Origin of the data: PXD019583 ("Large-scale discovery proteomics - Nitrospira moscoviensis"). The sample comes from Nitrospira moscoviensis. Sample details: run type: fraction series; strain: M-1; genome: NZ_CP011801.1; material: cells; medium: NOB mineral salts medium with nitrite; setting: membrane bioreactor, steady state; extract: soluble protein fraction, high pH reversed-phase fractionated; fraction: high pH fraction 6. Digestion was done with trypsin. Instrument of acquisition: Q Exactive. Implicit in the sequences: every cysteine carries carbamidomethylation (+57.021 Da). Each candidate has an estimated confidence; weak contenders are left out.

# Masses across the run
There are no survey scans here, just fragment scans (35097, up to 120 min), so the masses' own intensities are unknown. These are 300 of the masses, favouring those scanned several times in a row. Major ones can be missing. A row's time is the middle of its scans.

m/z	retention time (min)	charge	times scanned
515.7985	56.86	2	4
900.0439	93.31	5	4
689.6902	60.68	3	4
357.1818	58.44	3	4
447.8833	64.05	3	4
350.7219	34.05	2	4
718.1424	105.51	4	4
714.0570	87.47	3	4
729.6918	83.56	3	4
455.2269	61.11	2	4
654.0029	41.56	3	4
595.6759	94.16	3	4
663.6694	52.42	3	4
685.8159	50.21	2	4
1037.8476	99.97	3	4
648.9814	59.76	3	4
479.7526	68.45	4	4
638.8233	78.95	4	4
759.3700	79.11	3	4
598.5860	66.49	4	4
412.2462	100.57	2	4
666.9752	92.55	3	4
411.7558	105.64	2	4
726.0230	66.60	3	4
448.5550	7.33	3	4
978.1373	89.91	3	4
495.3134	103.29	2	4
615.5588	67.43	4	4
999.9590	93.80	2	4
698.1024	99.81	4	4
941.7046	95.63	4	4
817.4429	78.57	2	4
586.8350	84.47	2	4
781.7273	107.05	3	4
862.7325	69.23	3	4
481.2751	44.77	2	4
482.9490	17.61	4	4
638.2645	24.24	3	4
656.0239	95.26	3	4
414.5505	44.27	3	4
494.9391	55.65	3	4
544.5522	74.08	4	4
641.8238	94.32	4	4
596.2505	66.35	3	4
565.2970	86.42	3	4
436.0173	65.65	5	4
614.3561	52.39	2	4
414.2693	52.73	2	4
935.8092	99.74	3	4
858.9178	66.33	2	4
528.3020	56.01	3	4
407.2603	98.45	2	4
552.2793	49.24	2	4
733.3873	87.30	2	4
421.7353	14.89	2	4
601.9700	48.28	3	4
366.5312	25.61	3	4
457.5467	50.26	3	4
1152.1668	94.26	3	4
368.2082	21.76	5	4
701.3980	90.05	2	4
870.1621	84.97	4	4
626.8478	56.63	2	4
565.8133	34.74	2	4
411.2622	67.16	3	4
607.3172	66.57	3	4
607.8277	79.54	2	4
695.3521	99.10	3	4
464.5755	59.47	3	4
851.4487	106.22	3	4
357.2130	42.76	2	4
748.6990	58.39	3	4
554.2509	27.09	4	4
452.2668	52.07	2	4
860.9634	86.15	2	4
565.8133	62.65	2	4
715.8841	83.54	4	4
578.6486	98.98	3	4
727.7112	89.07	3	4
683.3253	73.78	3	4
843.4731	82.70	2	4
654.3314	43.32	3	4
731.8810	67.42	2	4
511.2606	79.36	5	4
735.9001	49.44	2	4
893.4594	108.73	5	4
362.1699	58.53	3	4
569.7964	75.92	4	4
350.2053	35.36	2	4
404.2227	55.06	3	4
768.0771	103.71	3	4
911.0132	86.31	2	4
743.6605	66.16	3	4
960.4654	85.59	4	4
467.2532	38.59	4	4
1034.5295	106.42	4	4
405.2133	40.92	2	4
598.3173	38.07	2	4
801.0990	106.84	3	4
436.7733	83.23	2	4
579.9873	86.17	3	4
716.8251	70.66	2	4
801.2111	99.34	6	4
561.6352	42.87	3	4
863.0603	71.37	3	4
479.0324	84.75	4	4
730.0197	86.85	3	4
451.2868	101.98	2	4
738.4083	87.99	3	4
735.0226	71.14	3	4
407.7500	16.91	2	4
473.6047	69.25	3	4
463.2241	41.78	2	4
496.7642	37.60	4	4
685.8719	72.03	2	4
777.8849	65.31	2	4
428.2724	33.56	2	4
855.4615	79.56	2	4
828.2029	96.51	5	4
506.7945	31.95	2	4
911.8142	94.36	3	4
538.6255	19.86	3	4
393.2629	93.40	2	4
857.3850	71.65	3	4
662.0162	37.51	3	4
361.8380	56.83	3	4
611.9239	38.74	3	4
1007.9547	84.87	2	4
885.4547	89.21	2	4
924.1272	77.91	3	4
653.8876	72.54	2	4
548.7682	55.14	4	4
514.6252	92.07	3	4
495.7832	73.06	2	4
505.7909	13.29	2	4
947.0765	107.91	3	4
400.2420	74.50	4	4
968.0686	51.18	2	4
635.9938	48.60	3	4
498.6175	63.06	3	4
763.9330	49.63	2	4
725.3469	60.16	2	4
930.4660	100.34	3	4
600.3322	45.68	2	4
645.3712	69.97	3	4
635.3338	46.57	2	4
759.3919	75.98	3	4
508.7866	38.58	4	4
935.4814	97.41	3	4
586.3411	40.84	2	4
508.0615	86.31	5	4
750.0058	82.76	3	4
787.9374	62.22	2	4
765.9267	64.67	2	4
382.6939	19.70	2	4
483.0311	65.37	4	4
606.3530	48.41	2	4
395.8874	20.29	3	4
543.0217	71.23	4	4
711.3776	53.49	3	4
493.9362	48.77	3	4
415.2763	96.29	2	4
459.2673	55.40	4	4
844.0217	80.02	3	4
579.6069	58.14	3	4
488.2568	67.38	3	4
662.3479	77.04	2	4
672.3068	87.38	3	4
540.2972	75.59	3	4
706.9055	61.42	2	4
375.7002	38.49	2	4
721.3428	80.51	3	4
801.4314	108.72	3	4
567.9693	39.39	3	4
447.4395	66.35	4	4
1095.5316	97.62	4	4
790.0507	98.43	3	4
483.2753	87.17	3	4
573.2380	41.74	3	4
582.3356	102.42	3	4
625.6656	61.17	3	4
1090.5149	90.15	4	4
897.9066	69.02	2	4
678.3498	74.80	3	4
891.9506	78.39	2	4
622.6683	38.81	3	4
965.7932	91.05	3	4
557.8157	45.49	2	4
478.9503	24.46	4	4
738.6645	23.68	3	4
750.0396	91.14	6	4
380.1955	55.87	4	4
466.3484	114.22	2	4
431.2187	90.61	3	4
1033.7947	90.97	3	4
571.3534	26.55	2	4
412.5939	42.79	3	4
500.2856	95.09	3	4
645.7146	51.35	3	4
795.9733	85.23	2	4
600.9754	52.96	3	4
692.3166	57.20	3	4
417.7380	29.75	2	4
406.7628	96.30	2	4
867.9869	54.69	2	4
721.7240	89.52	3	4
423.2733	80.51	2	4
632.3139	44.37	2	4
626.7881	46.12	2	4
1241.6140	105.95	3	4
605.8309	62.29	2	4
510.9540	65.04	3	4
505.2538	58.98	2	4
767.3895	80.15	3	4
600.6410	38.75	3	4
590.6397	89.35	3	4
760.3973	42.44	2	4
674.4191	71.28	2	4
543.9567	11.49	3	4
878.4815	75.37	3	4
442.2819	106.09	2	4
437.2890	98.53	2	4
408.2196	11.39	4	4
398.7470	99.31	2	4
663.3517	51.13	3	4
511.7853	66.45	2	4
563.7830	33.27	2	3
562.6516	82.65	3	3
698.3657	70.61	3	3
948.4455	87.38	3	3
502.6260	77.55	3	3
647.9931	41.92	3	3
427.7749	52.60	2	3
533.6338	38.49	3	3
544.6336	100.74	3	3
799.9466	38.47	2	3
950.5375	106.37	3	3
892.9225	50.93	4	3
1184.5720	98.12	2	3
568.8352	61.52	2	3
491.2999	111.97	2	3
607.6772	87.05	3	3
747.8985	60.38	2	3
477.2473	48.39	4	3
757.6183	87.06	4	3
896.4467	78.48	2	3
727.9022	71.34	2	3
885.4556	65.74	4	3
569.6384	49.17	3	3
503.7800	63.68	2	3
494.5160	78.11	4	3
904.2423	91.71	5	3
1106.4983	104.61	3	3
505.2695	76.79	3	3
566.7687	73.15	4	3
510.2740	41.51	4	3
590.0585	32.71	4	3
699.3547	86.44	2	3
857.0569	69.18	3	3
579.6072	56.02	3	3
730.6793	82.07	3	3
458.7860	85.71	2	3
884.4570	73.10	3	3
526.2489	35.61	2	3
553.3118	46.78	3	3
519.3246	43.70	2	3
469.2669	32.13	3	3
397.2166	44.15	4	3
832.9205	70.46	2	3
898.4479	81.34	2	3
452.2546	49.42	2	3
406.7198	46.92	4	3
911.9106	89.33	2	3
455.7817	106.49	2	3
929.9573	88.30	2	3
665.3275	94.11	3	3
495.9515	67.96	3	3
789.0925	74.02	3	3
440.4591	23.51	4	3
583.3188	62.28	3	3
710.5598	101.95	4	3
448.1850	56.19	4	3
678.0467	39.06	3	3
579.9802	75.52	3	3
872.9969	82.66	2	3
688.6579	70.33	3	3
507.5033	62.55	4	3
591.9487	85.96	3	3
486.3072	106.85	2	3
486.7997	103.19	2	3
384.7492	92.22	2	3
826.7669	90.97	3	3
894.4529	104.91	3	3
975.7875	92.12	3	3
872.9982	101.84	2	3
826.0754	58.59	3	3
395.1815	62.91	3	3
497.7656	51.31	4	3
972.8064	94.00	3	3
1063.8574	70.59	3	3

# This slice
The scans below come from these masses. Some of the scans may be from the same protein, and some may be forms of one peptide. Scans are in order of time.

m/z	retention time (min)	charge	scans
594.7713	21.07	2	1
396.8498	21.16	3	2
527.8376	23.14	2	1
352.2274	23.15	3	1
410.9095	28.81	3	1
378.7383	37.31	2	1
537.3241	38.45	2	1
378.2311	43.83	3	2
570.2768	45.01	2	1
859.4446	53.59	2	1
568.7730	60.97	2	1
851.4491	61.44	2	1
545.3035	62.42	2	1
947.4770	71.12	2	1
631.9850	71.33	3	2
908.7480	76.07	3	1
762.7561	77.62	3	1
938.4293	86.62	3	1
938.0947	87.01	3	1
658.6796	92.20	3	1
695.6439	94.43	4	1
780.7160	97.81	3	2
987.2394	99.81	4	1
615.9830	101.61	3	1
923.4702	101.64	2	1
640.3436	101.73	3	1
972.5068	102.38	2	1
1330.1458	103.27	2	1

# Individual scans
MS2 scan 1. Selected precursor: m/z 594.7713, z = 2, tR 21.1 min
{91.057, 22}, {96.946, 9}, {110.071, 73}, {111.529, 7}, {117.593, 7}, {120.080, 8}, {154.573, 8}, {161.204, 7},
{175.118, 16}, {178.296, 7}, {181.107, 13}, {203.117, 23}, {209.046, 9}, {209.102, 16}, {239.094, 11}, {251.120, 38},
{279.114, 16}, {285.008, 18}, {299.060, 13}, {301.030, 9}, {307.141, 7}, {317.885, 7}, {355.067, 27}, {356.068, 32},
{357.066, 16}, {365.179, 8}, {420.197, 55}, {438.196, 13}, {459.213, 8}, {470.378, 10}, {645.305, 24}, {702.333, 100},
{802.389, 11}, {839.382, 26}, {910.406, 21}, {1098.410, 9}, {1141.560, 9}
Sequences that fit:
1. FMAHGPCGGVR (0.99)
Protein: Methylene-tetrahydrofolate reductase C-terminal-like domain-containing protein (NITMOv2_0677, A0A0K2G830)
Labelled peaks:
m/z 175.12: y1
m/z 645.31: y6
m/z 702.33: y7
m/z 839.38: y8
m/z 420.20: y8 2+
m/z 279.11: b2
m/z 251.12: a2
m/z 181.11: int(AH-CO)
m/z 209.10: int(AH)
m/z 110.07: H immonium
m/z 120.08: F immonium

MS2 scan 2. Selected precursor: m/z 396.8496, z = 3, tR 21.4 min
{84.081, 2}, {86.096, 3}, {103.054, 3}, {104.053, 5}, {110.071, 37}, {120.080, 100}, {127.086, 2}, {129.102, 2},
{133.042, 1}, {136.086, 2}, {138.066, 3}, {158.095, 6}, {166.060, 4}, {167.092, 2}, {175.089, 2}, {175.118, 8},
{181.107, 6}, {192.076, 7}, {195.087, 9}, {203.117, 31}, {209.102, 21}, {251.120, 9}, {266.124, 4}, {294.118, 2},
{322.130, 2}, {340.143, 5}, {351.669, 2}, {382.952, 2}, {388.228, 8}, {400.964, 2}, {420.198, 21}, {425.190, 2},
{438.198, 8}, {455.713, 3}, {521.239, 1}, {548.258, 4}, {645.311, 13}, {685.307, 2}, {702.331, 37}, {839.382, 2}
The same neutral mass as scan 1, in a different charge state and at about the same time. Shared peaks include that scan's y1, y6, y7, y8 and y8 2+.
Sequences that fit:
1. FMAHGPCGGVR (0.99)
Protein: Methylene-tetrahydrofolate reductase C-terminal-like domain-containing protein (NITMOv2_0677, A0A0K2G830)
Labelled peaks:
m/z 175.12: y1
m/z 388.23: y4
m/z 548.26: y5
m/z 645.31: y6
m/z 702.33: y7
m/z 351.67: y7 2+
m/z 839.38: y8
m/z 420.20: y8 2+
m/z 455.71: y9 2+
m/z 521.24: y10 2+
m/z 685.31: y7-NH3
m/z 251.12: a2
m/z 167.09: int(HG-CO)
m/z 181.11: int(AH-CO)
m/z 195.09: int(HG)
m/z 209.10: int(AH)
m/z 266.12: int(AHG)
m/z 340.14: int(MAH)
m/z 104.05: M immonium
m/z 110.07: H immonium
m/z 120.08: F immonium
m/z 133.04: C(cam) immonium

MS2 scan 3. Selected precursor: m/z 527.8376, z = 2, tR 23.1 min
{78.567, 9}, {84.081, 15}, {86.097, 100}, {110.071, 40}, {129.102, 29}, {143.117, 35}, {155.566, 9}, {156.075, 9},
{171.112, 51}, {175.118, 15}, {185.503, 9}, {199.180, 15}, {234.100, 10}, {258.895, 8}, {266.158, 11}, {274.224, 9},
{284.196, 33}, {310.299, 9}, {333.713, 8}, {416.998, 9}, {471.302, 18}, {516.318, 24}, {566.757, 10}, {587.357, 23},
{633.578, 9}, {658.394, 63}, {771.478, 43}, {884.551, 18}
Sequences that fit:
1. AVILAAGVGKR (0.99)
Protein: Putative Sugar nucleotidyltransferase (NITMOv2_0604, A0A0K2G7Y4)
Labelled peaks:
m/z 175.12: y1
m/z 516.32: y5
m/z 587.36: y6
m/z 658.39: y7
m/z 771.48: y8
m/z 884.55: y9
m/z 171.11: b2
m/z 284.20: b3
m/z 143.12: a2
m/z 84.08: K-NH3 immonium
m/z 86.10: L/I immonium

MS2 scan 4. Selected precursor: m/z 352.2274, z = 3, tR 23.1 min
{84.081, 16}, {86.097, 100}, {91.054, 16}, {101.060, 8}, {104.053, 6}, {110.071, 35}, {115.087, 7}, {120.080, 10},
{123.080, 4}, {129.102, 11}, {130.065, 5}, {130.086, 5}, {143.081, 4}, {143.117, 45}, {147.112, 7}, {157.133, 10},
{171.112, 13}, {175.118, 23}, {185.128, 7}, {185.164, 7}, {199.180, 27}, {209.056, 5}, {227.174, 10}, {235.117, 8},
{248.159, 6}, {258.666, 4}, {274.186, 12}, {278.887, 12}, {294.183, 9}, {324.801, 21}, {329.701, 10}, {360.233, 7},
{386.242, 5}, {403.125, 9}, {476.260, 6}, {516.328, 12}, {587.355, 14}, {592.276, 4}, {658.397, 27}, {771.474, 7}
The same neutral mass as scan 3, at another charge and at about the same time. Recurring here: scan 3's b2, y1, y5, y6, y7 and y8.
Sequences that fit:
1. AVILAAGVGKR (0.99)
Protein: Putative Sugar nucleotidyltransferase (NITMOv2_0604, A0A0K2G7Y4)
Labelled peaks:
m/z 175.12: y1
m/z 360.23: y3
m/z 516.33: y5
m/z 258.67: y5 2+
m/z 587.36: y6
m/z 294.18: y6 2+
m/z 658.40: y7
m/z 329.70: y7 2+
m/z 771.47: y8
m/z 386.24: y8 2+
m/z 171.11: b2
m/z 143.12: a2
m/z 115.09: int(AA-CO)
m/z 143.08: int(AA)
m/z 157.13: int(LA-CO)
m/z 185.13: int(LA)
m/z 199.18: int(IL-CO)
m/z 227.17: int(IL)
m/z 84.08: K-NH3 immonium
m/z 86.10: L/I immonium

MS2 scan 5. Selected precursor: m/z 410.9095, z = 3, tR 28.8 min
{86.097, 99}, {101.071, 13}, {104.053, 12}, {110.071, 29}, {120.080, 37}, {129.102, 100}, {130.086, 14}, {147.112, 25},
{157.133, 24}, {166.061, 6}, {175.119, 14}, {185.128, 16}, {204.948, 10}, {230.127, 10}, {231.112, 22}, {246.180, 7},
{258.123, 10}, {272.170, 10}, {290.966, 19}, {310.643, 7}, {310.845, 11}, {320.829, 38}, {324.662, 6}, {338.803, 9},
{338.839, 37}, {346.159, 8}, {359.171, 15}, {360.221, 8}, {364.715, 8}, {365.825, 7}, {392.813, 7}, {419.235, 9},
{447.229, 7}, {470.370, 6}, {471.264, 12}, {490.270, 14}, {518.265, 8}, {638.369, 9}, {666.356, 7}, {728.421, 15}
Sequences that fit:
1. QFVKPGTINVK (0.90)
Protein: Putative (Glutamate-ammonia-ligase) adenylyltransferase, subunit A (Modular protein) (NITMOv2_1289, A0A0K2GAU2)
Labelled peaks:
m/z 147.11: y1
m/z 246.18: y2
m/z 360.22: y3
m/z 728.42: y7
m/z 364.72: y7 2+
m/z 129.10: y1-H2O
m/z 130.09: y1-NH3
m/z 258.12: b2-H2O
m/z 101.07: a1
m/z 86.10: L/I immonium
m/z 120.08: F immonium

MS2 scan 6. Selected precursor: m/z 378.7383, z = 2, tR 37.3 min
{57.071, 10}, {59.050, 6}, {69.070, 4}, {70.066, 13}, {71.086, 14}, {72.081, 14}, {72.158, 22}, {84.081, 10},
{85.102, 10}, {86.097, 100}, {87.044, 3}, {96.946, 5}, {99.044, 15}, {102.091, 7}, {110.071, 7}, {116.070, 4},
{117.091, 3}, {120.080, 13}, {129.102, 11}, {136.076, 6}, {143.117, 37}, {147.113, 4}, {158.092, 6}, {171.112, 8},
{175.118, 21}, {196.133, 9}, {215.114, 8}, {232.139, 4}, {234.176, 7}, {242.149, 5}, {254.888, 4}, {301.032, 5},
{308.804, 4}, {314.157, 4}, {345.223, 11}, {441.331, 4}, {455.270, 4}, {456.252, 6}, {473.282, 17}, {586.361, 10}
Sequences that fit:
1. GLIQLGR (0.98)
Protein: NADH-quinone oxidoreductase subunit B (nuoB, A0A0K2G6K9)
Labelled peaks:
m/z 175.12: y1
m/z 232.14: y2
m/z 345.22: y3
m/z 473.28: y4
m/z 586.36: y5
m/z 171.11: b2
m/z 158.09: y1-NH3
m/z 215.11: y2-NH3
m/z 455.27: y4-H2O
m/z 456.25: y4-NH3
m/z 143.12: a2
m/z 242.15: int(IQ)
m/z 86.10: L/I immonium

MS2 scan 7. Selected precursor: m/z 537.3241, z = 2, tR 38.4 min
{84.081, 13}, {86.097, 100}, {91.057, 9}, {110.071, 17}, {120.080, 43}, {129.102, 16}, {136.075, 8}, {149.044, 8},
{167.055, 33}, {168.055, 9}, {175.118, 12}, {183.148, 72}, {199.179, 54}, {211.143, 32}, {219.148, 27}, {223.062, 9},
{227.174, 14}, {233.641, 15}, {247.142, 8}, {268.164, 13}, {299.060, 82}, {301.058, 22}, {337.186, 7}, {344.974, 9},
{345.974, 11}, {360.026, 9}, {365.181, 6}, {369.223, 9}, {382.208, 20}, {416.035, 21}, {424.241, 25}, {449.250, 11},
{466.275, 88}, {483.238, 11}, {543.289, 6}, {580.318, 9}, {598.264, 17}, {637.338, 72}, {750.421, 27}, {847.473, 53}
Sequences that fit:
1. ILPLGNPPPR (0.99)
Protein: Putative Small-conductance mechanosensitive channel MscS (NITMOv2_2519, A0A0K2GEC1)
Labelled peaks:
m/z 175.12: y1
m/z 369.22: y3
m/z 466.28: y4
m/z 580.32: y5
m/z 637.34: y6
m/z 750.42: y7
m/z 847.47: y8
m/z 424.24: y8 2+
m/z 227.17: b2
m/z 449.25: y4-NH3
m/z 199.18: a2
m/z 183.15: int(LP-CO)
m/z 211.14: int(LP)
m/z 268.16: int(PLG)
m/z 382.21: int(PLGN)
m/z 86.10: L/I immonium

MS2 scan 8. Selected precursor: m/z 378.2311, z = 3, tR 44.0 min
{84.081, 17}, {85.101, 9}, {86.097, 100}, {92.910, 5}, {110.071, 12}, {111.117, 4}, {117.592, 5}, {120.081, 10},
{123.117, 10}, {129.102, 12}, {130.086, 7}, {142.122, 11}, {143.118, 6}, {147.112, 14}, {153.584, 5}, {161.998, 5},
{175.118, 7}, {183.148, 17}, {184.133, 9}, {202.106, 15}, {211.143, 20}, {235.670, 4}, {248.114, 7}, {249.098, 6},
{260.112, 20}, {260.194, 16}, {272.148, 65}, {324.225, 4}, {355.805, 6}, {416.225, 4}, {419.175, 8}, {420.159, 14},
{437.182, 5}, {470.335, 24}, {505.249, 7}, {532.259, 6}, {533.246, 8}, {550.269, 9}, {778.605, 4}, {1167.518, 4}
Sequences that fit:
1. QHGNLLPLLK (0.99)
Protein: Putative (Glutamate-ammonia-ligase) adenylyltransferase, subunit A (Modular protein) (NITMOv2_1289, A0A0K2GAU2)
Labelled peaks:
m/z 147.11: y1
m/z 260.19: y2
m/z 470.34: y4
m/z 235.67: y4 2+
m/z 437.18: b4
m/z 550.27: b5
m/z 129.10: y1-H2O
m/z 130.09: y1-NH3
m/z 248.11: b2-H2O
m/z 249.10: b2-NH3
m/z 419.18: b4-H2O
m/z 420.16: b4-NH3
m/z 532.26: b5-H2O
m/z 533.25: b5-NH3
m/z 183.15: int(LP-CO)
m/z 211.14: int(LP)
m/z 324.23: int(LLP)
m/z 84.08: K-NH3 immonium
m/z 86.10: L/I immonium
m/z 110.07: H immonium

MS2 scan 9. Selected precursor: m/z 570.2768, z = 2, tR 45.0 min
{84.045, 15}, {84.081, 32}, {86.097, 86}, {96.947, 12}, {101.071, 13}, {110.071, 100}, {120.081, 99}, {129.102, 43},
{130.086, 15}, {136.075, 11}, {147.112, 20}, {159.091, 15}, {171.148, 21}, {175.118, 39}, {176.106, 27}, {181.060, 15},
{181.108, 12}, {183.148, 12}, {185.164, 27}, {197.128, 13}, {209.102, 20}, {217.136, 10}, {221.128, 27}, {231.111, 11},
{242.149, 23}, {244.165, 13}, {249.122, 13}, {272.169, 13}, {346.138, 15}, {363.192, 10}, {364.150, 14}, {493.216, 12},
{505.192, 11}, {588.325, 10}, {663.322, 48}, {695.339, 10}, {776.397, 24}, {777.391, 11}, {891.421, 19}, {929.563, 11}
Sequences that fit:
1. FTDLGLACSR (0.99)
Protein: Ribosomal protein L11 methyltransferase (prmA, A0A0K2G996)
Labelled peaks:
m/z 175.12: y1
m/z 493.22: y4
m/z 663.32: y6
m/z 776.40: y7
m/z 891.42: y8
m/z 249.12: b2
m/z 364.15: b3
m/z 231.11: b2-H2O
m/z 346.14: b3-H2O
m/z 221.13: a2
m/z 242.15: int(GLA)
m/z 86.10: L/I immonium
m/z 120.08: F immonium

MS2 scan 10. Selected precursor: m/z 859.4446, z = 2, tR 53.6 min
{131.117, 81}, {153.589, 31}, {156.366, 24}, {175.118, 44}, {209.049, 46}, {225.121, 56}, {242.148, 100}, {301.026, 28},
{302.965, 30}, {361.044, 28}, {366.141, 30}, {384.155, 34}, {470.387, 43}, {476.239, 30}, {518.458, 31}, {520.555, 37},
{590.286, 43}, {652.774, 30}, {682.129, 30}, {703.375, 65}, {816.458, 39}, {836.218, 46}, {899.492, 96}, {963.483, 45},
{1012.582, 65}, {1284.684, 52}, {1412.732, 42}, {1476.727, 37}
Sequences that fit:
1. LQQGSQLM(ox)ILNATER (0.99)
Protein: Lipoprotein (NITMOv2_2123, A0A0K2GC59)
Labelled peaks:
m/z 175.12: y1
m/z 476.24: y4
m/z 590.29: y5
m/z 703.38: y6
m/z 816.46: y7
m/z 963.48: y8
m/z 1476.73: y13
m/z 242.15: b2
m/z 899.49: y8-CH4SO
m/z 1284.68: y12-CH4SO
m/z 1412.73: y13-CH4SO
m/z 225.12: b2-NH3

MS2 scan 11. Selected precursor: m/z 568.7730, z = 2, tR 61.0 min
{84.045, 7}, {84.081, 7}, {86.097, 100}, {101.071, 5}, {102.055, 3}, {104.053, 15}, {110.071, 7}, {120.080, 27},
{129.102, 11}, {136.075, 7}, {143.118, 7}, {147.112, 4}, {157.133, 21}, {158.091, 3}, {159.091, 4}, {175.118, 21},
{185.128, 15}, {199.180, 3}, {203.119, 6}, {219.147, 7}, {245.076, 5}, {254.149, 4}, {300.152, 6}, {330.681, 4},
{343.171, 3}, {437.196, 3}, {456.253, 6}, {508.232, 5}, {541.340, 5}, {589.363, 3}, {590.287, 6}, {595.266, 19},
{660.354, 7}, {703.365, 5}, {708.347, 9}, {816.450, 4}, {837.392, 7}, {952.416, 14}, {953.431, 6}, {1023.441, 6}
Sequences that fit:
1. LADELSAMMR (0.99)
Protein: Putative (Glutamate-ammonia-ligase) adenylyltransferase, subunit A (Modular protein) (NITMOv2_1289, A0A0K2GAU2)
Labelled peaks:
m/z 175.12: y1
m/z 437.20: y3
m/z 508.23: y4
m/z 595.27: y5
m/z 708.35: y6
m/z 837.39: y7
m/z 952.42: y8
m/z 1023.44: y9
m/z 185.13: b2
m/z 300.15: b3
m/z 158.09: y1-NH3
m/z 157.13: a2
m/z 245.08: int(DE)
m/z 84.05: E-H2O immonium
m/z 86.10: L/I immonium
m/z 102.06: E immonium
m/z 104.05: M immonium

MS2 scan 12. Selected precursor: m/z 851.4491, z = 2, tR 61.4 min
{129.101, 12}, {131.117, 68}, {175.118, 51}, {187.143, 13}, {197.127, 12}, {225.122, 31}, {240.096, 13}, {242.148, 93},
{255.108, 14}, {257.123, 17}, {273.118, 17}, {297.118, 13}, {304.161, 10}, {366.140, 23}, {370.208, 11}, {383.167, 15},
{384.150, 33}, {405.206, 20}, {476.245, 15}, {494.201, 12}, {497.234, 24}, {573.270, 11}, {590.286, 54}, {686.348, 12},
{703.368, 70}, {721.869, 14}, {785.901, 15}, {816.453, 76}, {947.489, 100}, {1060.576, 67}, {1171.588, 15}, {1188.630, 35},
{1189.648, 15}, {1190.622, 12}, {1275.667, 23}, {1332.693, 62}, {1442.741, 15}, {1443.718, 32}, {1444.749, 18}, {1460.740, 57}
Against scan 10, the neutral mass is about 15.99 Da lighter. Shared peaks include scan 10's b2, y1, y4, y5, y6 and y7. Shifted by that mass: scan 10's y8 to 947.49, y13 to 1460.74.
Sequences that fit:
1. LQQGSQLMILNATER (0.99)
Protein: Lipoprotein (NITMOv2_2123, A0A0K2GC59)
Labelled peaks:
m/z 175.12: y1
m/z 304.16: y2
m/z 405.21: y3
m/z 476.25: y4
m/z 590.29: y5
m/z 703.37: y6
m/z 816.45: y7
m/z 947.49: y8
m/z 1060.58: y9
m/z 1188.63: y10
m/z 1275.67: y11
m/z 1332.69: y12
m/z 1460.74: y13
m/z 242.15: b2
m/z 370.21: b3
m/z 686.35: y6-NH3
m/z 1442.74: y13-H2O
m/z 1443.72: y13-NH3
m/z 721.87: y13-H2O 2+
m/z 785.90: y14-H2O 2+
m/z 225.12: b2-NH3
m/z 497.23: b5-NH3
m/z 255.11: int(QGS-H2O)
m/z 257.12: int(QQ)
m/z 273.12: int(QGS)

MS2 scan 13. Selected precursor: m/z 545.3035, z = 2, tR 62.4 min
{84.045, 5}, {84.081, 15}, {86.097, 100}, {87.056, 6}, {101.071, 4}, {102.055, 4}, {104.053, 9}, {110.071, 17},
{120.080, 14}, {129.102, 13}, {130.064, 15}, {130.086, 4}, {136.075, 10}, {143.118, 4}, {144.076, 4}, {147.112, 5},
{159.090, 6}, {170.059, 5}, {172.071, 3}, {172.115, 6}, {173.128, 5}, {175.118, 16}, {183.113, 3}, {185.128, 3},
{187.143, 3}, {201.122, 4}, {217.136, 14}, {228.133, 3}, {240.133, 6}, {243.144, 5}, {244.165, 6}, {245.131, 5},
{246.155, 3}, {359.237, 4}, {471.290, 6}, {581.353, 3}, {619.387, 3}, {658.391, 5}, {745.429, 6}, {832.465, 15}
Sequences that fit:
1. GSISSLWIAR (0.99)
Protein: Putative Sugar nucleotidyltransferase (NITMOv2_0604, A0A0K2G7Y4)
Labelled peaks:
m/z 175.12: y1
m/z 246.16: y2
m/z 359.24: y3
m/z 658.39: y5
m/z 745.43: y6
m/z 832.47: y7
m/z 240.13: b3-H2O
m/z 173.13: int(SI-CO)
m/z 183.11: int(SI-H2O)
m/z 185.13: int(IA)
m/z 201.12: int(SI)
m/z 86.10: L/I immonium
m/z 159.09: W immonium

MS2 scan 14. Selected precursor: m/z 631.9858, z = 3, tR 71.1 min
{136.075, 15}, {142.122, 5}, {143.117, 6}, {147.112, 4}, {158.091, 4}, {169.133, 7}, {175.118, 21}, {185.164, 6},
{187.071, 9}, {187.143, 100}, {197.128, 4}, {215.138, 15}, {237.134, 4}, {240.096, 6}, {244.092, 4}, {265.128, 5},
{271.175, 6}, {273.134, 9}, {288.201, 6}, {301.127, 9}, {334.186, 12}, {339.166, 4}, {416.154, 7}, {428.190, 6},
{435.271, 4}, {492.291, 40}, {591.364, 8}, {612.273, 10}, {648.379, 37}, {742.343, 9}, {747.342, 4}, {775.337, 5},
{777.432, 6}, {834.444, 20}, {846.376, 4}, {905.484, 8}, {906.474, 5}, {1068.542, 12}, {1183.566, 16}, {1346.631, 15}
Sequences that fit:
1. TLPVHYDYAGEGVGFLR (0.99)
Protein: Putative Sugar nucleotidyltransferase (NITMOv2_0604, A0A0K2G7Y4)
Labelled peaks:
m/z 175.12: y1
m/z 288.20: y2
m/z 435.27: y3
m/z 492.29: y4
m/z 591.36: y5
m/z 648.38: y6
m/z 834.44: y8
m/z 905.48: y9
m/z 1068.54: y10
m/z 1183.57: y11
m/z 1346.63: y12
m/z 742.34: y13 2+
m/z 215.14: b2
m/z 158.09: y1-NH3
m/z 271.18: y2-NH3
m/z 197.13: b2-H2O
m/z 187.14: a2
m/z 187.07: int(GE)
m/z 237.13: int(VH)
m/z 244.09: int(GEG)
m/z 273.13: int(HY-CO)
m/z 301.13: int(HY)
m/z 334.19: int(PVH)
m/z 416.15: int(HYD)
m/z 612.27: int(PVHYD)
m/z 775.34: int(PVHYDY)
m/z 136.08: Y immonium

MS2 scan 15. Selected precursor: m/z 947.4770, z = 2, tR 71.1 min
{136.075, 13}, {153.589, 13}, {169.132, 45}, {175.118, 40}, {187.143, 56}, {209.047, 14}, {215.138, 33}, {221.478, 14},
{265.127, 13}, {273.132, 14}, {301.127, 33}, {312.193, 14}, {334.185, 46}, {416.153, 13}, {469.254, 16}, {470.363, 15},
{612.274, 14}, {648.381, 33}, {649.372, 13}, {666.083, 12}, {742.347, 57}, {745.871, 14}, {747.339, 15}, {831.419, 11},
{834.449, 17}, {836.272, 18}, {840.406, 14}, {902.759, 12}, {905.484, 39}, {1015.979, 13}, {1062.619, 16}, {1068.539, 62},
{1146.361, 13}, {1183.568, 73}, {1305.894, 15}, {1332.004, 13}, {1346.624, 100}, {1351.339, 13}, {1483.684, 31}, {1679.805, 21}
Same neutral mass as scan 14, at another charge and at about the same time. The peaks in common include scan 14's y1, y6, y8, y9, y10, y11, y12 and y13 2+.
Sequences that fit:
1. TLPVHYDYAGEGVGFLR (0.99)
Protein: Putative Sugar nucleotidyltransferase (NITMOv2_0604, A0A0K2G7Y4)
Labelled peaks:
m/z 175.12: y1
m/z 648.38: y6
m/z 834.45: y8
m/z 905.48: y9
m/z 1068.54: y10
m/z 1183.57: y11
m/z 1346.62: y12
m/z 1483.68: y13
m/z 742.35: y13 2+
m/z 1679.81: y15
m/z 840.41: y15 2+
m/z 215.14: b2
m/z 312.19: b3
m/z 187.14: a2
m/z 273.13: int(HY-CO)
m/z 301.13: int(HY)
m/z 334.19: int(PVH)
m/z 416.15: int(HYD)
m/z 612.27: int(PVHYD)
m/z 136.08: Y immonium

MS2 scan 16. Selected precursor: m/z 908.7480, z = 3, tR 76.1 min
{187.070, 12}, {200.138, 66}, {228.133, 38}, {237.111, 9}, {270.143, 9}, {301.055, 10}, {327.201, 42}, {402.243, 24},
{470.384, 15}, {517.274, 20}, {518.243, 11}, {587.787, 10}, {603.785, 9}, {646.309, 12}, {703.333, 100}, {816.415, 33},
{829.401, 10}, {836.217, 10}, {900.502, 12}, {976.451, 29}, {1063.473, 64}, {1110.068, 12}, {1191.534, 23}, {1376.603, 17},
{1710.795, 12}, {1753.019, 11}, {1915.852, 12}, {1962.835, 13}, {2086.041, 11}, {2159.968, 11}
Sequences that fit:
1. NLVSGIGQSCFGGANAQSCLGEDNLR (0.90)
Protein: Iron(III) dicitrate transport protein FecA (fecA, A0A0K2G9R9)
Labelled peaks:
m/z 402.24: y3
m/z 517.27: y4
m/z 646.31: y5
m/z 703.33: y6
m/z 816.42: y7
m/z 976.45: y8
m/z 1063.47: y9
m/z 1191.53: y10
m/z 1376.60: y12
m/z 228.13: b2
m/z 327.20: b3
m/z 200.14: a2
m/z 187.07: int(GE)

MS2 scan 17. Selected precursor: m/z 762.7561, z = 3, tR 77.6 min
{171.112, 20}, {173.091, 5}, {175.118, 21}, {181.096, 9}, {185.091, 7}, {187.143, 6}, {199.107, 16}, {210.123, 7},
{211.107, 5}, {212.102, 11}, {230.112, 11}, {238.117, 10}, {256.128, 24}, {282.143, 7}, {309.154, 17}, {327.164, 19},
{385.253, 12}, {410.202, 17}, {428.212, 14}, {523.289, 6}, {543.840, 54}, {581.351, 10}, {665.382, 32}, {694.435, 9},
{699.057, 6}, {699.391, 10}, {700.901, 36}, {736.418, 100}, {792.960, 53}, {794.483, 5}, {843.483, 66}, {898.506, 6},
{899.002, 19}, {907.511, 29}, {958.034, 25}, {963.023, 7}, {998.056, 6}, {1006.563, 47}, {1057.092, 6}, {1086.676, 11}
Sequences that fit: unidentified

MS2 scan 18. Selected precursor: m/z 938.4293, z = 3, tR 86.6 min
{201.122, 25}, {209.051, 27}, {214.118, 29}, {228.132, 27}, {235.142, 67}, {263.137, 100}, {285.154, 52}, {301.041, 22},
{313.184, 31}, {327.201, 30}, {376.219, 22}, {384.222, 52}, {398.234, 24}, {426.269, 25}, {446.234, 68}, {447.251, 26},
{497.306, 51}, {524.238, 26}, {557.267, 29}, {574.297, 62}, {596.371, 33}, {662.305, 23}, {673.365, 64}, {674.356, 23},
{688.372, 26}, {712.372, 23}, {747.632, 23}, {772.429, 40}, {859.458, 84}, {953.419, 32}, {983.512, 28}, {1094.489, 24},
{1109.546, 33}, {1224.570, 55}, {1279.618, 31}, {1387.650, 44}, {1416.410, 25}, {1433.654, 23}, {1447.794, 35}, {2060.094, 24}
Sequences that fit:
1. YVIAMGSCATSGNIYDSYSVVQGVDR via the M+1 peak (0.70)
2. YVIAMGSCATSGN(deam)IYDSYSVVQGVDR (0.20)
Protein: NADH-quinone oxidoreductase subunit B (nuoB, A0A0K2G6K9)
Labelled peaks under the best match:
m/z 446.23: y4
m/z 574.30: y5
m/z 673.37: y6
m/z 772.43: y7
m/z 859.46: y8
m/z 1109.55: y10
m/z 1224.57: y11
m/z 1387.65: y12
m/z 263.14: b2
m/z 376.22: b3
m/z 447.25: b4
m/z 953.42: b9
m/z 557.27: y5-NH3
m/z 235.14: a2
m/z 228.13: int(NI)
m/z 285.15: int(GNI)
m/z 327.20: int(VVQ)
m/z 384.22: int(VVQG)

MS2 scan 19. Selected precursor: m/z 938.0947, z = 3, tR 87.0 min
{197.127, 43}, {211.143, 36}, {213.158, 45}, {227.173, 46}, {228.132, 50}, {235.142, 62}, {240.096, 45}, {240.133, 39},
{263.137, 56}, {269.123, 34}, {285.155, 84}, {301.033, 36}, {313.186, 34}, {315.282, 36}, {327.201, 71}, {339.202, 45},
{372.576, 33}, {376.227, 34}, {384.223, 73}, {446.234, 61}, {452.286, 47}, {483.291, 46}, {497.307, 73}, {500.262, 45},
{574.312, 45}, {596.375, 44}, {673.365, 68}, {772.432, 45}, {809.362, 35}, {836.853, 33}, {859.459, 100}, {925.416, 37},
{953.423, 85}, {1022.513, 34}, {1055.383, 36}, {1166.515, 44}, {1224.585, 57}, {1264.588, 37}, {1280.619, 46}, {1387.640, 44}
Sequences that fit:
1. YVIAMGSCATSGNIYDSYSVVQGVDR (0.90)
Protein: NADH-quinone oxidoreductase subunit B (nuoB, A0A0K2G6K9)
Labelled peaks:
m/z 446.23: y4
m/z 673.37: y6
m/z 772.43: y7
m/z 859.46: y8
m/z 1022.51: y9
m/z 1224.59: y11
m/z 1387.64: y12
m/z 263.14: b2
m/z 376.23: b3
m/z 953.42: b9
m/z 235.14: a2
m/z 285.16: int(GNI)
m/z 327.20: int(VVQ)
m/z 384.22: int(VVQG)

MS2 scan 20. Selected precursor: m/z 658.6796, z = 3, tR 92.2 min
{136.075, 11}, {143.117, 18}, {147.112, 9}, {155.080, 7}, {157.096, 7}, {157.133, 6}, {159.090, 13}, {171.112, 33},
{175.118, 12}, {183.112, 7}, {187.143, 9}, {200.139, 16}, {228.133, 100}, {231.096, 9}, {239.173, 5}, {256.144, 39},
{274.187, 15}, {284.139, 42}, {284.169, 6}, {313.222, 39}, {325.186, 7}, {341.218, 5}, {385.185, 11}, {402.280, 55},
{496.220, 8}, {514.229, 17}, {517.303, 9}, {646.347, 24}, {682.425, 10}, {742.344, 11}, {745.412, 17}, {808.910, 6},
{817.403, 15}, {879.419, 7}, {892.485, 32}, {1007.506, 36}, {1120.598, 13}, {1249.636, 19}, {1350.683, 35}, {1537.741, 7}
Sequences that fit:
1. IGGLPWTEIDFVEDVRK (0.99)
Protein: Putative Sugar nucleotidyltransferase (NITMOv2_0604, A0A0K2G7Y4)
Labelled peaks:
m/z 147.11: y1
m/z 402.28: y3
m/z 517.30: y4
m/z 646.35: y5
m/z 745.41: y6
m/z 892.49: y7
m/z 1007.51: y8
m/z 1120.60: y9
m/z 1249.64: y10
m/z 1350.68: y11
m/z 817.40: y13 2+
m/z 171.11: b2
m/z 228.13: b3
m/z 341.22: b4
m/z 808.91: y13-NH3 2+
m/z 143.12: a2
m/z 200.14: a3
m/z 313.22: a4
m/z 231.10: int(TE)
m/z 256.14: int(PW-CO)
m/z 284.14: int(PW)
m/z 325.19: int(GGLP)
m/z 385.19: int(PWT)
m/z 514.23: int(PWTE)
m/z 159.09: W immonium

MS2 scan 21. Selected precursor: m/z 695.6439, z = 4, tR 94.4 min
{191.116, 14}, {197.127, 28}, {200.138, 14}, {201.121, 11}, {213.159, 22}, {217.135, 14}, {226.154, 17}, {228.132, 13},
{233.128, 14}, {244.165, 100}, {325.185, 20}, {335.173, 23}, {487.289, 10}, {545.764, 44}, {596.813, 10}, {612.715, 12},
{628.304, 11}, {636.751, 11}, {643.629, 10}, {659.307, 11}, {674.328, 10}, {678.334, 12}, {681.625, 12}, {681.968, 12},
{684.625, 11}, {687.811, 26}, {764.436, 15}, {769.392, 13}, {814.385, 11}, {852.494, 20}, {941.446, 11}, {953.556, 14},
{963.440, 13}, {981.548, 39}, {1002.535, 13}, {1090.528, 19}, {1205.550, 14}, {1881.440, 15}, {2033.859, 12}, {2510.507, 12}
Sequences that fit:
1. LVIRPSWEPVQLAPHEIELVLDPK via the M+1 peak (0.60)
Protein: Ribosomal protein L11 methyltransferase (prmA, A0A0K2G996), if the peptide is right
Labelled peaks:
m/z 244.17: y2
m/z 213.16: b2
m/z 852.49: b7
m/z 981.55: b8
m/z 226.15: y2-H2O
m/z 228.13: y4-NH3 2+
m/z 953.56: a8
m/z 325.19: int(PVQ)

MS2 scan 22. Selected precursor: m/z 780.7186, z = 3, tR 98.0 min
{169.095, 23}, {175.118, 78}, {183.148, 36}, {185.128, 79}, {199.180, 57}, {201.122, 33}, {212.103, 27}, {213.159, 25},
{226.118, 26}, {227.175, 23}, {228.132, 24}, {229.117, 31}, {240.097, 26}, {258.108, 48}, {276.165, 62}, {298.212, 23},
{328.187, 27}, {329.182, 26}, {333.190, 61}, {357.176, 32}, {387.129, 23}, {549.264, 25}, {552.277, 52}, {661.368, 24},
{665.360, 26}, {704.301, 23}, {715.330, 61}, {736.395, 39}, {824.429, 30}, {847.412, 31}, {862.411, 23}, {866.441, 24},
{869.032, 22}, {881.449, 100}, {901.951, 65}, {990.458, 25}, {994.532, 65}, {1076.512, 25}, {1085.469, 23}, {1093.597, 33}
Sequences that fit:
1. SAKPDDTFQQEVIGYASGLWK (0.90)
Protein: Uncharacterized protein (NITMOv2_3342, A0A0K2GFJ7)
Labelled peaks:
m/z 333.19: y2
m/z 661.37: y6
m/z 824.43: y7
m/z 881.45: y8
m/z 994.53: y9
m/z 1093.60: y10
m/z 715.33: b7
m/z 862.41: b8
m/z 990.46: b9
m/z 329.18: int(ASGL)
m/z 357.18: int(QEV)

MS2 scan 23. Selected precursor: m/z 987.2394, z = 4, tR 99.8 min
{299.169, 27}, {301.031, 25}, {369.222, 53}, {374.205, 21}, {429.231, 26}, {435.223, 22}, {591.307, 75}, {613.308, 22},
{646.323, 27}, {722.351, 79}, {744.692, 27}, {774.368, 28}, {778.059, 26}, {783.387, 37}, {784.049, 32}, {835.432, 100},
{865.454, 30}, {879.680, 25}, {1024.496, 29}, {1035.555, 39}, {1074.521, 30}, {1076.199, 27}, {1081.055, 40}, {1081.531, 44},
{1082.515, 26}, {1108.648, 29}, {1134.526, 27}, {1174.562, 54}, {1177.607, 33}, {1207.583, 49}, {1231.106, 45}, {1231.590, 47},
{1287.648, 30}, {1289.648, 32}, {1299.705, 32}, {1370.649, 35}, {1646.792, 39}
Sequences that fit:
1. LANDPFTGVHHVTAADREVTSELLYGDTVLMTVTDR via the M+2 peak (0.90)
Protein: Putative Small-conductance mechanosensitive channel MscS (NITMOv2_2519, A0A0K2GEC1)
Labelled peaks:
m/z 591.31: y5
m/z 722.35: y6
m/z 835.43: y7
m/z 1035.56: y9
m/z 1207.58: y11
m/z 1370.65: y12
m/z 1177.61: y32 3+
m/z 299.17: b3
m/z 1646.79: b16
m/z 1174.56: b22 2+
m/z 783.39: b22 3+
m/z 1231.11: b23 2+
m/z 1287.65: b24 2+
m/z 429.23: int(DTVL)

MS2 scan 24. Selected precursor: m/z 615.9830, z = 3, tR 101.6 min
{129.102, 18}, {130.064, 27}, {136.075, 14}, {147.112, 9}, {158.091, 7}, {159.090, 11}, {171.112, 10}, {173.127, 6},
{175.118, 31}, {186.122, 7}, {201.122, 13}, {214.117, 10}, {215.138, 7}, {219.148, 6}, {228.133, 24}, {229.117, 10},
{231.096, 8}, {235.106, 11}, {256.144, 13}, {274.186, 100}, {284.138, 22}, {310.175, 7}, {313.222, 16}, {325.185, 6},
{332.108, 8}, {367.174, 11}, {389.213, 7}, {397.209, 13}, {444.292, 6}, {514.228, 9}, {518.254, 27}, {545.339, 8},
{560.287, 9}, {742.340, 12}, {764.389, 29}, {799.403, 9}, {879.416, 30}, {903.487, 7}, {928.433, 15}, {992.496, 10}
Relative to scan 20, this peptide measures about 128.09 Da lighter. Recurring here: scan 20's b2 and b3. Moved by the same mass: that scan's y3 to 274.19 (y2 here), y4 to 389.21 (y3 here), y5 to 518.25 (y4 here), y7 to 764.39 (y6 here), y8 to 879.42 (y7 here).
Sequences that fit:
1. IGGLPWTEIDFVEDVR (0.99)
Protein: Putative Sugar nucleotidyltransferase (NITMOv2_0604, A0A0K2G7Y4)
Labelled peaks:
m/z 175.12: y1
m/z 274.19: y2
m/z 389.21: y3
m/z 518.25: y4
m/z 764.39: y6
m/z 879.42: y7
m/z 992.50: y8
m/z 171.11: b2
m/z 228.13: b3
m/z 158.09: y1-NH3
m/z 201.12: int(ID-CO)
m/z 229.12: int(ID)
m/z 231.10: int(TE)
m/z 256.14: int(PW-CO)
m/z 284.14: int(PW)
m/z 325.19: int(GGLP)
m/z 514.23: int(PWTE)
m/z 742.34: int(PWTEID)
m/z 159.09: W immonium

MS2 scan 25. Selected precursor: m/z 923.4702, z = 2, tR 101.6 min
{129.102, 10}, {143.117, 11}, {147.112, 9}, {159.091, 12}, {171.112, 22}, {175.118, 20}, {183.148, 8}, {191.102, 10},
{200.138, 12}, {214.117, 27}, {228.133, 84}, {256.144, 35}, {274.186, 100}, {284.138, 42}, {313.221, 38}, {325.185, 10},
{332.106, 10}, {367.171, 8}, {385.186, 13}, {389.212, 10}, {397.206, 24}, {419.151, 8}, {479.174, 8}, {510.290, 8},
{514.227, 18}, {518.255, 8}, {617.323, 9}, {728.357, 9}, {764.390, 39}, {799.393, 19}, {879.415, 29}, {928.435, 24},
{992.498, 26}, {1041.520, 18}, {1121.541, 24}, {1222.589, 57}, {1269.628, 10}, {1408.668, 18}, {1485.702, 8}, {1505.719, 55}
The same neutral mass as scan 24, in a different charge state and at about the same time. The peaks in common include scan 24's b3, y1, y2, y3, y4, y6, y7 and y8.
Sequences that fit:
1. IGGLPWTEIDFVEDVR (0.99)
Protein: Putative Sugar nucleotidyltransferase (NITMOv2_0604, A0A0K2G7Y4)
Labelled peaks:
m/z 175.12: y1
m/z 274.19: y2
m/z 389.21: y3
m/z 518.26: y4
m/z 617.32: y5
m/z 764.39: y6
m/z 879.42: y7
m/z 992.50: y8
m/z 1121.54: y9
m/z 1222.59: y10
m/z 1408.67: y11
m/z 1505.72: y12
m/z 171.11: b2
m/z 228.13: b3
m/z 143.12: a2
m/z 200.14: a3
m/z 256.14: int(PW-CO)
m/z 284.14: int(PW)
m/z 325.19: int(GGLP)
m/z 385.19: int(PWT)
m/z 514.23: int(PWTE)
m/z 159.09: W immonium

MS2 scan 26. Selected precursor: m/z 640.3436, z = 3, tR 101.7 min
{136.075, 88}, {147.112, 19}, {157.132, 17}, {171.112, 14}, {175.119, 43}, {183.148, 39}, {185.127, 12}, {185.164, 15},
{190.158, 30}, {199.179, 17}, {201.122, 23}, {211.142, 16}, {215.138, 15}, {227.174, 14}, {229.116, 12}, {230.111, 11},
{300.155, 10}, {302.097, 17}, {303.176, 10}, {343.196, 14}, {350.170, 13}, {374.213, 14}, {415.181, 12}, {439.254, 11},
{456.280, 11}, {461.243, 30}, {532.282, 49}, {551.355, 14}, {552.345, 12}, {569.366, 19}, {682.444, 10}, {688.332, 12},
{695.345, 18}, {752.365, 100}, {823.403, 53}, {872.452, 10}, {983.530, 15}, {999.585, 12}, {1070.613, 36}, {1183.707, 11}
Sequences that fit:
1. QTLLLLADDLAGYASAGAR (0.99)
Protein: Ribosomal protein L11 methyltransferase (prmA, A0A0K2G996)
Labelled peaks:
m/z 175.12: y1
m/z 303.18: y3
m/z 374.21: y4
m/z 461.24: y5
m/z 532.28: y6
m/z 695.35: y7
m/z 752.37: y8
m/z 823.40: y9
m/z 230.11: b2
m/z 343.20: b3
m/z 456.28: b4
m/z 569.37: b5
m/z 682.44: b6
m/z 983.53: b9
m/z 439.25: b4-NH3
m/z 551.36: b5-H2O
m/z 157.13: int(LA-CO)
m/z 185.13: int(LA)
m/z 199.18: int(LL-CO)
m/z 201.12: int(DL-CO)
m/z 215.14: int(TL)
m/z 227.17: int(LL)
m/z 229.12: int(DL)
m/z 300.16: int(LAD)
m/z 302.10: int(ADD)
m/z 415.18: int(LADD)
m/z 136.08: Y immonium

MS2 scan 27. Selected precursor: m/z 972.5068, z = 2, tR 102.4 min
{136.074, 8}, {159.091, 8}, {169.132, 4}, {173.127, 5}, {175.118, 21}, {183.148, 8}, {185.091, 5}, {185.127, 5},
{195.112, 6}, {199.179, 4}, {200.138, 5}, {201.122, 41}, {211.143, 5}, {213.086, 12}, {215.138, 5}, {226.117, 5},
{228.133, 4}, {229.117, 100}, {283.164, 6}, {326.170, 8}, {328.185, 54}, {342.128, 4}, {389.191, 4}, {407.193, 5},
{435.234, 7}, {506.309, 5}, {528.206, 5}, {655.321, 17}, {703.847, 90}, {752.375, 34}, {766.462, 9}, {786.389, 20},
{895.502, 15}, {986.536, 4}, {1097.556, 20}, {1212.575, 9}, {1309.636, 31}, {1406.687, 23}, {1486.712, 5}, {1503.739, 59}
Sequences that fit:
1. DLVLPPPDSDEFIFLAR (0.99)
Protein: Putative (Glutamate-ammonia-ligase) adenylyltransferase, subunit A (Modular protein) (NITMOv2_1289, A0A0K2GAU2)
Labelled peaks:
m/z 175.12: y1
m/z 506.31: y4
m/z 766.46: y6
m/z 895.50: y7
m/z 1097.56: y9
m/z 1212.58: y10
m/z 1309.64: y11
m/z 655.32: y11 2+
m/z 1406.69: y12
m/z 703.85: y12 2+
m/z 1503.74: y13
m/z 752.38: y13 2+
m/z 229.12: b2
m/z 328.19: b3
m/z 1486.71: y13-NH3
m/z 201.12: a2
m/z 183.15: int(LP-CO)
m/z 185.09: int(PD-CO)
m/z 185.13: int(LA)
m/z 195.11: int(PP)
m/z 211.14: int(LP)
m/z 213.09: int(PD)
m/z 407.19: int(PPPD)

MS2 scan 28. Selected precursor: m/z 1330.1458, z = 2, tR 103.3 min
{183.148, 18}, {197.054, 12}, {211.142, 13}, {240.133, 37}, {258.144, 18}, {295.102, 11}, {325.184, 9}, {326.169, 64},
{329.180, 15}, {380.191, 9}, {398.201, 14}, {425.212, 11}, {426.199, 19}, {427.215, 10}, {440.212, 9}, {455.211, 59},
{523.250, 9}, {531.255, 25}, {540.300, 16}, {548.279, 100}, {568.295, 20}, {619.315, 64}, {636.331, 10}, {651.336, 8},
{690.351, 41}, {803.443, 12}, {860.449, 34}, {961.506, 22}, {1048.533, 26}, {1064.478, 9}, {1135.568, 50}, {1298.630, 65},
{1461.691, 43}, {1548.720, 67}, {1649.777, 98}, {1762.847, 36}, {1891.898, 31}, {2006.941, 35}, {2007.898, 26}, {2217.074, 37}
Sequences that fit:
1. GSLANPLDEITSYYSSTGLAAPFER (0.99)
Protein: Putative (Glutamate-ammonia-ligase) adenylyltransferase, subunit A (Modular protein) (NITMOv2_1289, A0A0K2GAU2)
Labelled peaks:
m/z 548.28: y4
m/z 619.32: y5
m/z 690.35: y6
m/z 803.44: y7
m/z 860.45: y8
m/z 961.51: y9
m/z 1048.53: y10
m/z 1135.57: y11
m/z 1298.63: y12
m/z 1461.69: y13
m/z 1548.72: y14
m/z 1649.78: y15
m/z 1762.85: y16
m/z 1891.90: y17
m/z 2006.94: y18
m/z 2217.07: y20
m/z 258.14: b3
m/z 329.18: b4
m/z 531.26: y4-NH3
m/z 240.13: b3-H2O
m/z 425.21: b5-H2O
m/z 426.20: b5-NH3
m/z 523.25: b6-NH3
m/z 636.33: b7-NH3
m/z 183.15: int(PL-CO)
m/z 211.14: int(PL)
m/z 325.18: int(NPL)
m/z 326.17: int(PLD)
m/z 440.21: int(NPLD)
m/z 455.21: int(PLDE)
m/z 568.30: int(PLDEI)

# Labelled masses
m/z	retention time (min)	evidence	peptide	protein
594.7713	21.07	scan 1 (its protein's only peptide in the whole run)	FMAHGPCGGVR	Methylene-tetrahydrofolate reductase C-terminal-like domain-containing protein (A0A0K2G830) (rests on one peptide)
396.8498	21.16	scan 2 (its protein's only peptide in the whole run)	FMAHGPCGGVR	Methylene-tetrahydrofolate reductase C-terminal-like domain-containing protein (A0A0K2G830) (rests on one peptide)
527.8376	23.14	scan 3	AVILAAGVGKR	Putative Sugar nucleotidyltransferase (A0A0K2G7Y4)
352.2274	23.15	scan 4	AVILAAGVGKR	Putative Sugar nucleotidyltransferase (A0A0K2G7Y4)
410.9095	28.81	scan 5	QFVKPGTINVK	Putative (Glutamate-ammonia-ligase) adenylyltransferase, subunit A (Modular protein) (A0A0K2GAU2)
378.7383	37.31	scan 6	GLIQLGR	nuoB
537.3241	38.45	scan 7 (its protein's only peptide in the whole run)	ILPLGNPPPR	Putative Small-conductance mechanosensitive channel MscS (A0A0K2GEC1) (rests on one peptide)
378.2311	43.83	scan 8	QHGNLLPLLK	Putative (Glutamate-ammonia-ligase) adenylyltransferase, subunit A (Modular protein) (A0A0K2GAU2)
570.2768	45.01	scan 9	FTDLGLACSR	prmA
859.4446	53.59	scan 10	LQQGSQLM(ox)ILNATER	Lipoprotein (A0A0K2GC59)
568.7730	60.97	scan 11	LADELSAMMR	Putative (Glutamate-ammonia-ligase) adenylyltransferase, subunit A (Modular protein) (A0A0K2GAU2)
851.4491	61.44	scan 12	LQQGSQLMILNATER	Lipoprotein (A0A0K2GC59)
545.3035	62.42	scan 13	GSISSLWIAR	Putative Sugar nucleotidyltransferase (A0A0K2G7Y4)
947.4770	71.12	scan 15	TLPVHYDYAGEGVGFLR	Putative Sugar nucleotidyltransferase (A0A0K2G7Y4)
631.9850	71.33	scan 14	TLPVHYDYAGEGVGFLR	Putative Sugar nucleotidyltransferase (A0A0K2G7Y4)
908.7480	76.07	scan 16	NLVSGIGQSCFGGANAQSCLGEDNLR	fecA
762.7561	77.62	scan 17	unassigned	-
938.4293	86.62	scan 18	YVIAMGSCATSGNIYDSYSVVQGVDR via the M+1 peak (uncertain)	nuoB
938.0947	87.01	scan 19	YVIAMGSCATSGNIYDSYSVVQGVDR	nuoB
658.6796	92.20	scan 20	IGGLPWTEIDFVEDVRK	Putative Sugar nucleotidyltransferase (A0A0K2G7Y4)
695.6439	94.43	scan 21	LVIRPSWEPVQLAPHEIELVLDPK via the M+1 peak (uncertain)	prmA, if the peptide is right
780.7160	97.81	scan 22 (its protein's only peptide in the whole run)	SAKPDDTFQQEVIGYASGLWK	Uncharacterized protein (A0A0K2GFJ7) (rests on one peptide)
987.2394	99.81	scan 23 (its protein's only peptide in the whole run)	LANDPFTGVHHVTAADREVTSELLYGDTVLMTVTDR via the M+2 peak	Putative Small-conductance mechanosensitive channel MscS (A0A0K2GEC1) (rests on one peptide)
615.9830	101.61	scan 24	IGGLPWTEIDFVEDVR	Putative Sugar nucleotidyltransferase (A0A0K2G7Y4)
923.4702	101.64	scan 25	IGGLPWTEIDFVEDVR	Putative Sugar nucleotidyltransferase (A0A0K2G7Y4)
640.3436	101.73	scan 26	QTLLLLADDLAGYASAGAR	prmA
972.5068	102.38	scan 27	DLVLPPPDSDEFIFLAR	Putative (Glutamate-ammonia-ligase) adenylyltransferase, subunit A (Modular protein) (A0A0K2GAU2)
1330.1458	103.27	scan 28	GSLANPLDEITSYYSSTGLAAPFER	Putative (Glutamate-ammonia-ligase) adenylyltransferase, subunit A (Modular protein) (A0A0K2GAU2)

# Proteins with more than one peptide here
- Scans 3, 4, 13, 14, 15, 20, 24 and 25: 5 peptides of Putative Sugar nucleotidyltransferase (NITMOv2_0604, A0A0K2G7Y4). These scans cover residues 3-13, 84-93, 154-170 and 214-230 of its 239 residues.
- Scans 5, 8, 11, 27 and 28: 5 peptides of Putative (Glutamate-ammonia-ligase) adenylyltransferase, subunit A (Modular protein) (NITMOv2_1289, A0A0K2GAU2). These scans cover residues 157-166, 354-363, 539-563, 611-621 and 697-713 of its 751 residues.
- Scans 6, 18 and 19: 2 peptides of NADH-quinone oxidoreductase subunit B (nuoB, A0A0K2G6K9). These scans cover residues 2-8 and 102-127 of its 175 residues.
- Scans 7 and 23: 2 peptides of Putative Small-conductance mechanosensitive channel MscS (NITMOv2_2519, A0A0K2GEC1). These scans cover residues 71-106 and 539-548 of its 554 residues.
- Scans 9 and 26: 2 peptides of Ribosomal protein L11 methyltransferase (prmA, A0A0K2G996). These scans cover residues 221-239 and 257-266 of its 289 residues. Scan 21 may belong here too.